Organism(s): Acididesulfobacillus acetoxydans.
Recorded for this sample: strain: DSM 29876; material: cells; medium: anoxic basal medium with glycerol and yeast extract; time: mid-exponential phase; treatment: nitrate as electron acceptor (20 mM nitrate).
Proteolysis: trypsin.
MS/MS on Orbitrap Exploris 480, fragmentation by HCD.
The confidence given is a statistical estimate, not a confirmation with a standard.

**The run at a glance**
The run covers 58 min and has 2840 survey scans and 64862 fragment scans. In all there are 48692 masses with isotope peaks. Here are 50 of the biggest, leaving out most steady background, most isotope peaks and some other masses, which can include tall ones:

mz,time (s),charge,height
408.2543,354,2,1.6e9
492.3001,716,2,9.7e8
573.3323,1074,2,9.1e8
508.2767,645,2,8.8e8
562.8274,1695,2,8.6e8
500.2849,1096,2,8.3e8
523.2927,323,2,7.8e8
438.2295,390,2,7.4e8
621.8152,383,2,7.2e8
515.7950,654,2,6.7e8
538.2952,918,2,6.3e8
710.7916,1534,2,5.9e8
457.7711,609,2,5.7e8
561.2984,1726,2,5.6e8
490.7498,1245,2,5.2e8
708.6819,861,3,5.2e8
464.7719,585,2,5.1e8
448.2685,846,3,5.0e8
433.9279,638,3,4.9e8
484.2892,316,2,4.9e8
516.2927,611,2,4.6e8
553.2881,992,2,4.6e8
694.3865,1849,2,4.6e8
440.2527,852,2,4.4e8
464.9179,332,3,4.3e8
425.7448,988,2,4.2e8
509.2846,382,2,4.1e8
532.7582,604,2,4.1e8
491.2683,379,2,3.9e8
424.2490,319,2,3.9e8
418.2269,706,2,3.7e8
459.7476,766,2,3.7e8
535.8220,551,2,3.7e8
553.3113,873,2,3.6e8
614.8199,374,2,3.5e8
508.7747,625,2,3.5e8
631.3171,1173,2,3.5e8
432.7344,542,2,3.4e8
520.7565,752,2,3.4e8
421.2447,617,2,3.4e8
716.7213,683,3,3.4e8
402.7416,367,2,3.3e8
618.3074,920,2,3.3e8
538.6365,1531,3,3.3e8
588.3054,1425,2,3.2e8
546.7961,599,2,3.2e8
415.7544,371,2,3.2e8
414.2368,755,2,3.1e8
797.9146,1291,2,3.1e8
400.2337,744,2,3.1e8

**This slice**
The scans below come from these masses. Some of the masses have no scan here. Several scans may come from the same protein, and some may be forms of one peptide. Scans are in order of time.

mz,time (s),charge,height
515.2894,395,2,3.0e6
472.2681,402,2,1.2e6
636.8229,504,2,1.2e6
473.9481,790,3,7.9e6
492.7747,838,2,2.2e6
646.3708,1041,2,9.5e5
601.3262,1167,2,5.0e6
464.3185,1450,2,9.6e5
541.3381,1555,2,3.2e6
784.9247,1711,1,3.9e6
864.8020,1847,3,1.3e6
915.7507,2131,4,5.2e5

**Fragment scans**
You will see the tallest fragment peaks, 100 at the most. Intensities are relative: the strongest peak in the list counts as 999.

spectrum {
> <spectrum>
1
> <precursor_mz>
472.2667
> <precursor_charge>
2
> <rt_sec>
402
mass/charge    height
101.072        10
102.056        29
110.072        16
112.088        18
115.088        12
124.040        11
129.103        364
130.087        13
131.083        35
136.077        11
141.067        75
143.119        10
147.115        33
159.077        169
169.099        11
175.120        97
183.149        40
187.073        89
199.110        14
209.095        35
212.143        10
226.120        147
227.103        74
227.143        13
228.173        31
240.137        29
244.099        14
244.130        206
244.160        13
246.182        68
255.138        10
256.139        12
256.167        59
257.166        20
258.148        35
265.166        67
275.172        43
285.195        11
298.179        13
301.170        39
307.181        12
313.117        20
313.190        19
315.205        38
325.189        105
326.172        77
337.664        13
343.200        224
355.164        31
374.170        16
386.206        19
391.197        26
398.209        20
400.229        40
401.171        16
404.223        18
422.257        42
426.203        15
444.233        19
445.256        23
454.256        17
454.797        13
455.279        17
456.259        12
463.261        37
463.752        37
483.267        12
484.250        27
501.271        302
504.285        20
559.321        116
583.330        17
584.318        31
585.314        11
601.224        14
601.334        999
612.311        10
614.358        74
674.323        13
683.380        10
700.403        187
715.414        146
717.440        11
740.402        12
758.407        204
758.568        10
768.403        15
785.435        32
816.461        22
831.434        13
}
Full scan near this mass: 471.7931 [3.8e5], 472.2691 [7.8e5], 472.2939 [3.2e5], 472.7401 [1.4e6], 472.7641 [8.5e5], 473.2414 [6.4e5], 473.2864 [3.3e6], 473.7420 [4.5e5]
Fragment matches: 601.334 is y5; 343.200 is b3; 244.130 is b2; 700.403 is y6; 226.120 is b2-18; 325.189 is b3-18; 175.120 is y1; 326.172 is b3-17; 227.103 is b2-17; 301.170 is y5^2+; 315.205 is a3; 463.261 is precursor-18^2+; 463.752 is precursor-17^2+; 228.173 is internal KV; 102.056 is imm(E); 391.197 is y3; 504.285 is y4; 112.088 is imm(R-17); 374.170 is y3-17; 298.179 is internal PIS; 683.380 is y6-17
Putative peptide: DKVPISER (secure, 99%)

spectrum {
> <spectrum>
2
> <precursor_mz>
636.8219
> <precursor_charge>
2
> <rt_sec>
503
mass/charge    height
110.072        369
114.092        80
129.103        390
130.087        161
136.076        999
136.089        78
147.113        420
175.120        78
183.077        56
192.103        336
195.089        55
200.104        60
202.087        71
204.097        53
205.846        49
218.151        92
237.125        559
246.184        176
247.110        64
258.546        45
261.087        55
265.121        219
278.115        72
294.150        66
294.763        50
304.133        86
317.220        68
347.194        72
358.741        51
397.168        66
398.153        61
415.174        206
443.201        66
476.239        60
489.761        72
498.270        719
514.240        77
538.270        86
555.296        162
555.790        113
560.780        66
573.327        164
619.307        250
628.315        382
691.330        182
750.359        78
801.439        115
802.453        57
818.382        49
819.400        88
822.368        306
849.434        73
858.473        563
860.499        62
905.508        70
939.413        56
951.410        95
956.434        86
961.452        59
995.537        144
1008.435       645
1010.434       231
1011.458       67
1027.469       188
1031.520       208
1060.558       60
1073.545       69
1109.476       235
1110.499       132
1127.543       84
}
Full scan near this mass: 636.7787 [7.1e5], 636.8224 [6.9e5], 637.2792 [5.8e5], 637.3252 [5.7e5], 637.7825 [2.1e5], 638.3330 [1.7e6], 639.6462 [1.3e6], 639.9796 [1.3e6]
Fragment matches: 136.076 is imm(Y); 498.270 is y10^2+; 858.473 is y9; 147.113 is y1; 129.103 is y1-18; 628.315 is precursor-17^2+; 110.072 is imm(H); 1010.434 is b10-17; 415.174 is b3; 1027.469 is b10; 246.184 is y2; 555.296 is y11^2+; 130.087 is y1-17; 995.537 is y10; 801.439 is y8; 956.434 is b9; 514.240 is b10^2+; 489.761 is y10-17^2+; 278.115 is b2; 317.220 is y3; 397.168 is b3-18; 443.201 is b8^2+; 398.153 is b3-17; 939.413 is b9-17; 261.087 is b2-17; 195.089 is internal HG
Putative peptide: YNHGGELNAAVK (secure, 99%)
Probably mixed in: YTGEMNTEEAK (2+), giving 218.151 is y2; 265.121 is b2; 347.194 is y3; 476.239 is y4; 691.330 is y6; 822.368 is y7; 951.410 is y8; 1008.435 is y9

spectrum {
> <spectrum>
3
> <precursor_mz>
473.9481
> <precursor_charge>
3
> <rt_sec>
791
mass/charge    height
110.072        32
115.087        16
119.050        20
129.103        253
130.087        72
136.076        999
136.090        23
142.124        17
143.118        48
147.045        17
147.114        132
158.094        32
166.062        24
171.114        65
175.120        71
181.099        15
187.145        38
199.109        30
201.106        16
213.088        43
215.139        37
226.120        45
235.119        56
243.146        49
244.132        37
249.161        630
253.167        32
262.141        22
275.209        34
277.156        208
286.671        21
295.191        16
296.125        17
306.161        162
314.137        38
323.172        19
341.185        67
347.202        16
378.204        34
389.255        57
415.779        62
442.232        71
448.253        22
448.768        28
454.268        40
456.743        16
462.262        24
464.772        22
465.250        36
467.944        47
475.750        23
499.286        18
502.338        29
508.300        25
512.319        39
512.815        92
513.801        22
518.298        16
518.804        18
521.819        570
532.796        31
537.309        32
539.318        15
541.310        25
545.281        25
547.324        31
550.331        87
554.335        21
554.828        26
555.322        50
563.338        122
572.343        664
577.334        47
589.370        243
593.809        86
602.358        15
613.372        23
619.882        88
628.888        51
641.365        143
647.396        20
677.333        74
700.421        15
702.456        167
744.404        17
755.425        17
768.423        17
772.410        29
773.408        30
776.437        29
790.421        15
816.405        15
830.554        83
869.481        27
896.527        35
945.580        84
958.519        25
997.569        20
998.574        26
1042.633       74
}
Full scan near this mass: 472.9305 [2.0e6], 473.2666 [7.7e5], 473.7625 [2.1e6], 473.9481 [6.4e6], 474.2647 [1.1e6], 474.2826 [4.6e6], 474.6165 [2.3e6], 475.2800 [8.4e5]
Fragment matches: 136.076 is imm(Y); 572.343 is y10^2+; 249.161 is a2; 521.819 is y9^2+; 129.103 is y1-18; 589.370 is y5; 277.156 is b2; 702.456 is y6; 147.114 is y1; 563.338 is y10-18^2+; 512.815 is y9-18^2+; 619.882 is y11-18^2+; 945.580 is y8; 830.554 is y7; 1042.633 is y9; 130.087 is y1-17; 442.232 is internal TPDK; 341.185 is internal PDK; 171.114 is internal TP-28; 415.779 is y7^2+; 389.255 is y3; 628.888 is y11^2+; 243.146 is internal NK; 467.944 is precursor-18^3+; 213.088 is internal PD; 454.268 is internal PDKI; 314.137 is internal TPD; 187.145 is internal LT-28; 215.139 is internal LT; 244.132 is internal DK; 275.209 is y2; 378.204 is b3; 199.109 is internal TP; 502.338 is y4; 296.125 is internal TPD-18; 295.191 is y5^2+; 181.099 is internal TP-18
Putative peptide: YLTPDKISINKK (secure, 99%)

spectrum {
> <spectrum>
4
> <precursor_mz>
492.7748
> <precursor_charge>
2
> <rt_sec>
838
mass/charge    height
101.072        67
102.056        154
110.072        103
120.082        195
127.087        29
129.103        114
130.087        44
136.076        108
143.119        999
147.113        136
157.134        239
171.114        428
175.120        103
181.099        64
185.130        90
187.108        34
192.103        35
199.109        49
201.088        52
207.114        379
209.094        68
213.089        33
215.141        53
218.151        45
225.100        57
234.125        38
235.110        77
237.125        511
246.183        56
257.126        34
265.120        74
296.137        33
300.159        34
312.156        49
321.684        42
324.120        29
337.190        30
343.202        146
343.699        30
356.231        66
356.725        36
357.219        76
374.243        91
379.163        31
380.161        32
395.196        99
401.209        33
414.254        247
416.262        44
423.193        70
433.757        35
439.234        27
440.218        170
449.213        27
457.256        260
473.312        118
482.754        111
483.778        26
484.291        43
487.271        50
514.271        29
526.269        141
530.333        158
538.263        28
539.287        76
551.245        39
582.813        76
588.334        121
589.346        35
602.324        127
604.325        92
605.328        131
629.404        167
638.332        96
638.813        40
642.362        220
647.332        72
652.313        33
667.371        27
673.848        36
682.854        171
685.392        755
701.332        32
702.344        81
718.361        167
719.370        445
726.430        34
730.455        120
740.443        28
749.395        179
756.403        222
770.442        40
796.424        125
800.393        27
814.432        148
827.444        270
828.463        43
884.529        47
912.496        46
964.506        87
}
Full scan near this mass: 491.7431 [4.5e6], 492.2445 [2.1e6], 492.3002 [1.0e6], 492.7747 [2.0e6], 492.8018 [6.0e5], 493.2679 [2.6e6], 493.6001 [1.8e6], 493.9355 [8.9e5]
Fragment matches: 143.119 is a2; 685.392 is y6; 171.114 is b2; 440.218 is internal PDVQ; 102.056 is imm(E); 814.432 is y7; 343.202 is y6^2+; 147.113 is y1; 796.424 is y7-18; 588.334 is y5; 473.312 is y4; 129.103 is y1-18; 374.243 is y3; 357.219 is y3-17; 539.287 is internal PDVQV; 101.072 is imm(Q); 356.231 is y3-18; 246.183 is y2; 312.156 is internal PDV; 130.087 is y1-17; 300.159 is b3; 667.371 is y6-18; 483.778 is precursor-18^2+
Putative peptide: GIEPDVQVK (secure, 99%)
Probably mixed in: LAEISHANPEQLR (3+), giving 175.120 is y1; 185.130 is b2; 416.262 is y3; 642.362 is y5; 756.403 is y6; 827.444 is y7; 964.506 is y8

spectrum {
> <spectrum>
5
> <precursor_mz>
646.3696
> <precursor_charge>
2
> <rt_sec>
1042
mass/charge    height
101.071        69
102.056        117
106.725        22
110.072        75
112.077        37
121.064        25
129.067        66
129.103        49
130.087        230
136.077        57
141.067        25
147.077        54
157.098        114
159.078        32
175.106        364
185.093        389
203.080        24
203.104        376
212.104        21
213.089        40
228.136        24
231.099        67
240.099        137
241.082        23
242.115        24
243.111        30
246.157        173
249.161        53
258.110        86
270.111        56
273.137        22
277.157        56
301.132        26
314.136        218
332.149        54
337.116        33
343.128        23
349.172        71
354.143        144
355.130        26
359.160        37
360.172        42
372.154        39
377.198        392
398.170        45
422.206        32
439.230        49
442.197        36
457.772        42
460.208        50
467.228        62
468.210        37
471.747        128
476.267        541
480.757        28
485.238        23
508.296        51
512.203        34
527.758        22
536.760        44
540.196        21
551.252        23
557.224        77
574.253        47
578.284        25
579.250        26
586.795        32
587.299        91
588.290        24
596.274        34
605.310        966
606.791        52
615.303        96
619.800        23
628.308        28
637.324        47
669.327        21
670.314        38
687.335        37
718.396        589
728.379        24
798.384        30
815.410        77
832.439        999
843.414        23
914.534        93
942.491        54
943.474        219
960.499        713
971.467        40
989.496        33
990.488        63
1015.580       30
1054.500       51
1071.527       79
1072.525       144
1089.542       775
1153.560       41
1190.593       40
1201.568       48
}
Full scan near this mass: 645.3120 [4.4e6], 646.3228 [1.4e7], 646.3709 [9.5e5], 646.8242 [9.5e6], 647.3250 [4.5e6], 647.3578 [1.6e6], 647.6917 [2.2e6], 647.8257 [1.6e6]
Against scan 3, this peptide measures about 128.10 Da lighter. Recurring here: that scan's b2. Moved by the same mass, divided by the ion's charge: scan 3's y9 to 914.534 (y8 here), y9^2+ to 457.772 (y8^2+ here), y10^2+ to 508.296 (y9^2+ here).
Fragment matches: 130.087 is y1-17; 914.534 is y8; 136.077 is imm(Y); 277.157 is b2; 249.161 is a2; 508.296 is y9^2+; 129.103 is y1-18; 457.772 is y8^2+; 1015.580 is y9
Putative peptide: YLTPDKISINK (uncertain, 60%)
Probably mixed in: TTEQNLEVMAR (2+), giving 203.104 is b2; 246.157 is y2; 332.149 is b3; 377.198 is y3; 460.208 is b4; 476.267 is y4; 574.253 is b5; 605.310 is y5; 687.335 is b6; 718.396 is y6; 832.439 is y7; 960.499 is y8; 1089.542 is y9; 1190.593 is y10

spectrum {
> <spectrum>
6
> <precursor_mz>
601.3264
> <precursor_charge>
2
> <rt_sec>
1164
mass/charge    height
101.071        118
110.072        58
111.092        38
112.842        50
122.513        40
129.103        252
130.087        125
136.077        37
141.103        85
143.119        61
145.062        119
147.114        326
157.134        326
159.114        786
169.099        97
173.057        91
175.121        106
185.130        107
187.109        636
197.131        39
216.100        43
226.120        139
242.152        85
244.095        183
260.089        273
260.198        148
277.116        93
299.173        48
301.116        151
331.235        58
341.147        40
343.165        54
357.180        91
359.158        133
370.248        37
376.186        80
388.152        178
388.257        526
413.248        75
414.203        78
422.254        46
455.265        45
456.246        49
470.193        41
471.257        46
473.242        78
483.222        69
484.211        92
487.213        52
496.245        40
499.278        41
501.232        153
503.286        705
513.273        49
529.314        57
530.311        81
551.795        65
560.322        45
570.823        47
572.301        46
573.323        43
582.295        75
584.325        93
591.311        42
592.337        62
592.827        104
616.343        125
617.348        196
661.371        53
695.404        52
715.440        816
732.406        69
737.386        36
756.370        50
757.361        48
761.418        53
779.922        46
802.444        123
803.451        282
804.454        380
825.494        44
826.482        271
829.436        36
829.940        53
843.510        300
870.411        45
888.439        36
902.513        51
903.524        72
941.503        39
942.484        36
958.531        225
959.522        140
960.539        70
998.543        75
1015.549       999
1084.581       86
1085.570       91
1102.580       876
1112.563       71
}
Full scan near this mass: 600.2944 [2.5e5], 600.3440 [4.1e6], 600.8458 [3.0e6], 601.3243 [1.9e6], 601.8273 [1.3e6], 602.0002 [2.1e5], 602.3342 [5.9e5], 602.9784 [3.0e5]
Fragment matches: 1015.549 is y10; 1102.580 is y11; 715.440 is y7; 159.114 is a2; 503.286 is y5; 187.109 is b2; 388.257 is y4; 147.114 is y1; 260.089 is internal SGD; 129.103 is y1-18; 958.531 is y9; 244.095 is internal DQ; 301.116 is internal GDQ; 260.198 is y2; 226.120 is b3-18; 359.158 is b4; 130.087 is y1-17; 145.062 is internal SG; 101.071 is imm(Q); 169.099 is b2-18; 357.180 is internal DQL; 173.057 is internal GD; 1084.581 is y11-18; 414.203 is internal GDQL; 582.295 is b6-18; 413.248 is y8-18^2+; 551.795 is y11^2+; 331.235 is y3; 343.165 is internal VDGA; 487.213 is b5; 456.246 is internal DQLV; 422.254 is y8^2+; 471.257 is y9-17^2+; 825.494 is y8-18; 216.100 is internal DQ-28; 499.278 is y10-18^2+; 470.193 is b5-17; 341.147 is b4-18; 941.503 is y9-17; 370.248 is y4-18
Putative peptide: VSGDQLVDGAIK (secure, 99%)
Probably mixed in: AIGGVSVSGPSIR (2+), giving 175.121 is y1; 185.130 is b2; 242.152 is b3; 299.173 is b4; 529.314 is y5; 616.343 is y6; 802.444 is y8

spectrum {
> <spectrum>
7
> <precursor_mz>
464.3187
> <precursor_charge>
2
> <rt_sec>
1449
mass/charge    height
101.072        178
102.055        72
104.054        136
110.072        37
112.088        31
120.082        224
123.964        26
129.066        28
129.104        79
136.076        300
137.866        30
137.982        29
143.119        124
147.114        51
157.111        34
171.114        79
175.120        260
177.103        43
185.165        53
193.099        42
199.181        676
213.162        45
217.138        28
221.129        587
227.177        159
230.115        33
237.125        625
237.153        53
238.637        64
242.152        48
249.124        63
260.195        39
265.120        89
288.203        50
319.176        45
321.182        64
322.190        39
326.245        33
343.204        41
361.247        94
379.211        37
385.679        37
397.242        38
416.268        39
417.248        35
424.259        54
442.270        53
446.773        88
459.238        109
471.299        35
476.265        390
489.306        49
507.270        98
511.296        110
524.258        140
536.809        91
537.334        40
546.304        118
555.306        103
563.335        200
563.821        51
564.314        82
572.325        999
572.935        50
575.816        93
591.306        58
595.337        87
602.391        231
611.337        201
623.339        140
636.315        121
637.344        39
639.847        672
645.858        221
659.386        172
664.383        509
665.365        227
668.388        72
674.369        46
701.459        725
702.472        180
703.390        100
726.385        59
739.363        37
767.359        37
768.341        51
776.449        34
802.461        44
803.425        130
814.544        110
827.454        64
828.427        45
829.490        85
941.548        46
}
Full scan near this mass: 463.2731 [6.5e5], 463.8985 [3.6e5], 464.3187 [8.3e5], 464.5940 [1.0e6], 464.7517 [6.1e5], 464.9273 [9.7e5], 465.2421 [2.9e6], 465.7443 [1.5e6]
Fragment matches: 701.459 is y6; 199.181 is a2; 602.391 is y5; 101.072 is imm(Q); 227.177 is b2; 814.544 is y7; 361.247 is y3; 129.104 is y1-18; 147.114 is y1; 489.306 is y4; 471.299 is y4-18; 326.245 is b3
Putative peptide: LIVLQTIK (secure, 99%)
Probably mixed in: TFANRVNIPGFR (3+), giving 175.120 is y1; 249.124 is b2; 322.190 is y2; 379.211 is y3; 476.265 is y4; 703.390 is y6; 802.461 is y7; 803.425 is b7

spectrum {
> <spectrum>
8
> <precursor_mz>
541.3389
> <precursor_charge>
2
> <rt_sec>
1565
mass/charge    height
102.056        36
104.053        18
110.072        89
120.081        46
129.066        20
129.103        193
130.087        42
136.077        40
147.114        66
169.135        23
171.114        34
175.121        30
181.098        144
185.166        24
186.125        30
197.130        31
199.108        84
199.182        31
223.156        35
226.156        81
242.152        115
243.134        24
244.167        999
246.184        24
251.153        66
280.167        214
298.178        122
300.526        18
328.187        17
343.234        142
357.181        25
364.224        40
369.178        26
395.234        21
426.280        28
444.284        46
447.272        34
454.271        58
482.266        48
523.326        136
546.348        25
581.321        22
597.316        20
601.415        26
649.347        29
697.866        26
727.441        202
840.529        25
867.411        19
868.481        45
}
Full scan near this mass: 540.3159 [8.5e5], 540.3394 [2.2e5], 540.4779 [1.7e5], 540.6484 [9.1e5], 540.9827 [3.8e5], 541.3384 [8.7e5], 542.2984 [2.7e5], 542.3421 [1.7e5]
Fragment matches: 727.441 is y7; 129.103 is y1-18; 242.152 is b3; 147.114 is y1; 130.087 is y1-17; 364.224 is y7^2+; 840.529 is y8; 246.184 is y2; 129.066 is b2
Putative peptide: AGILPGDVIVK (probable, 90%)

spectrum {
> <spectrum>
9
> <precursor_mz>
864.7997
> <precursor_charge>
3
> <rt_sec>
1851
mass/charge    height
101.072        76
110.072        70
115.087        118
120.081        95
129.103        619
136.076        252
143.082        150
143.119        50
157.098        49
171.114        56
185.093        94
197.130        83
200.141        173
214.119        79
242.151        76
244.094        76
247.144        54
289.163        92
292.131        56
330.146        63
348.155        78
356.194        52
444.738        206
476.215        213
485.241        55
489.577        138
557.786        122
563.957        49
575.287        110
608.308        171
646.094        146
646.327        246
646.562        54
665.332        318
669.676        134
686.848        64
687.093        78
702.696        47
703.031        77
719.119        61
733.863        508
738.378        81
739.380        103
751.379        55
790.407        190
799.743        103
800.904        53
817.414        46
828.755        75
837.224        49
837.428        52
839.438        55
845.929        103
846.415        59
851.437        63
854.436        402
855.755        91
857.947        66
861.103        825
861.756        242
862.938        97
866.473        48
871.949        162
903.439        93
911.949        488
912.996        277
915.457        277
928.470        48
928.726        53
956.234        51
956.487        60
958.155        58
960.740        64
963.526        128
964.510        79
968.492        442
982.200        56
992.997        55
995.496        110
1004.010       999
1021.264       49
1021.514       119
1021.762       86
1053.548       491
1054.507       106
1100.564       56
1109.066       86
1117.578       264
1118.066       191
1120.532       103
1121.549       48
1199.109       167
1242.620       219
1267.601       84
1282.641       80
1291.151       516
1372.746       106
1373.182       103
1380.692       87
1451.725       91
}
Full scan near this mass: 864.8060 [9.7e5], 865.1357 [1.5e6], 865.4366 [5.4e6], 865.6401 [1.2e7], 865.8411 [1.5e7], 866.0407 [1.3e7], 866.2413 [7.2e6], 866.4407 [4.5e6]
Fragment matches: 129.103 is y1-18; 912.996 is y17^2+; 136.076 is imm(Y); 963.526 is y18^2+; 739.380 is y7-18; 120.081 is imm(F); 1380.692 is b13; 110.072 is imm(H); 1100.564 is b11-18; 171.114 is b2; 143.119 is a2
Putative peptide: VASYFVTPGPVVYIVDKDGHVTTK (uncertain, 60%)
Probably mixed in: AAVNEQTYKDFLAKYPSYQVALDQLHNTPENRVTEGGR (5+), giving 143.082 is b2; 242.151 is b3; 289.163 is y3; 356.194 is b4; 1120.532 is b10; 1267.601 is b11; 1451.725 is b13

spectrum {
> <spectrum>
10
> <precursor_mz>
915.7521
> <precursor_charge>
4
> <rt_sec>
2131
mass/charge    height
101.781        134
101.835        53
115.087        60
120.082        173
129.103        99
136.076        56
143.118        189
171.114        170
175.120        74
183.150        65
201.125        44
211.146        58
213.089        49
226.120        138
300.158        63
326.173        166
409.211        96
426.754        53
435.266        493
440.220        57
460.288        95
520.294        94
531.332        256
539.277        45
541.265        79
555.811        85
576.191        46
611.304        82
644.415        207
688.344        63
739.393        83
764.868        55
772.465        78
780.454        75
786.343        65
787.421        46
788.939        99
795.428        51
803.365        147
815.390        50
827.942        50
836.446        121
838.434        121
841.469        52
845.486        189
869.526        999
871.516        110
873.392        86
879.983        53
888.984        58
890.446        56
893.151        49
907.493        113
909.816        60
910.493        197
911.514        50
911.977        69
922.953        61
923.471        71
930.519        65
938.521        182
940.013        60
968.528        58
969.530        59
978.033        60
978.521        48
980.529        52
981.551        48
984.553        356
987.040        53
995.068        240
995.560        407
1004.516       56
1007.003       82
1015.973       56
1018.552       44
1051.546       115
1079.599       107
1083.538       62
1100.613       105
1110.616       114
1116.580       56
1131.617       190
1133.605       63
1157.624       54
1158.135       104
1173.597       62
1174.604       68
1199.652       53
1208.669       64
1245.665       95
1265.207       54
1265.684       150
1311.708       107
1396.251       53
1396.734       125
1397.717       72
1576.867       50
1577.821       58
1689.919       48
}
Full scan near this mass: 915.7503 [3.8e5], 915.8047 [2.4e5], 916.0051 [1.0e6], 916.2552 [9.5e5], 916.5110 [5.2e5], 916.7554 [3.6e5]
Fragment matches: 869.526 is y8; 435.266 is y8^2+; 984.553 is y9; 531.332 is y5; 995.068 is b19^2+; 644.415 is y6; 1131.617 is y10; 143.118 is a2; 938.521 is b18^2+; 120.082 is imm(F); 171.114 is b2; 326.173 is internal PLD; 226.120 is internal PQ; 836.446 is y15^2+; 838.434 is b8; 1079.599 is b10; 1158.135 is b22^2+ iso1; 460.288 is y4; 1245.665 is y11; 611.304 is b6; 541.265 is internal PLDTN; 772.465 is y7; 175.120 is y1; 183.150 is internal LP-28; 300.158 is b3; 211.146 is internal LP; 888.984 is b17^2+; 1265.207 is b24^2+; 1157.624 is b22^2+; 1199.652 is b23-17^2+; 1396.251 is b26^2+; 879.983 is b17-18^2+; 426.754 is y8-17^2+; 827.942 is y15-17^2+; 213.089 is internal PD; 201.125 is internal TV
Putative peptide: GIEPDVQVKLPKGENATVLPLDTNFDPQLATALR (secure, 99%)

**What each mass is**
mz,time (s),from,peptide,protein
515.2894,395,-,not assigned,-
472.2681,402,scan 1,DKVPISER,"DNA binding domain, excisionase family (A0A8S0Y0F8)"
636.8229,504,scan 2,YNHGGELNAAVK,C-terminal-processing peptidase S41A (A0A8S0X320)
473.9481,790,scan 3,YLTPDKISINKK,C-terminal-processing peptidase S41A (A0A8S0X320)
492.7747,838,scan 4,GIEPDVQVK,C-terminal-processing peptidase S41A (A0A8S0X320)
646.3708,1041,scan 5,YLTPDKISINK (uncertain),"C-terminal-processing peptidase S41A (A0A8S0X320), if the peptide is right"
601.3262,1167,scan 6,VSGDQLVDGAIK,C-terminal-processing peptidase S41A (A0A8S0X320)
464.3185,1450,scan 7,LIVLQTIK,C-terminal-processing peptidase S41A (A0A8S0X320)
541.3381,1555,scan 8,AGILPGDVIVK,C-terminal-processing peptidase S41A (A0A8S0X320)
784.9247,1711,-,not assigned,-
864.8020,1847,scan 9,VASYFVTPGPVVYIVDKDGHVTTK (uncertain),"C-terminal-processing peptidase S41A (A0A8S0X320), if the peptide is right"
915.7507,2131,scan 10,GIEPDVQVKLPKGENATVLPLDTNFDPQLATALR,C-terminal-processing peptidase S41A (A0A8S0X320)

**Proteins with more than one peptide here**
- Scans 2, 3, 4, 6, 7, 8 and 10: 7 peptides of C-terminal-processing peptidase S41A (DEACI_0327, A0A8S0X320). These scans cover residues 57-68, 113-120, 127-137, 238-249 and 341-386 of its 394 residues. Scans 5 and 9 may belong here too.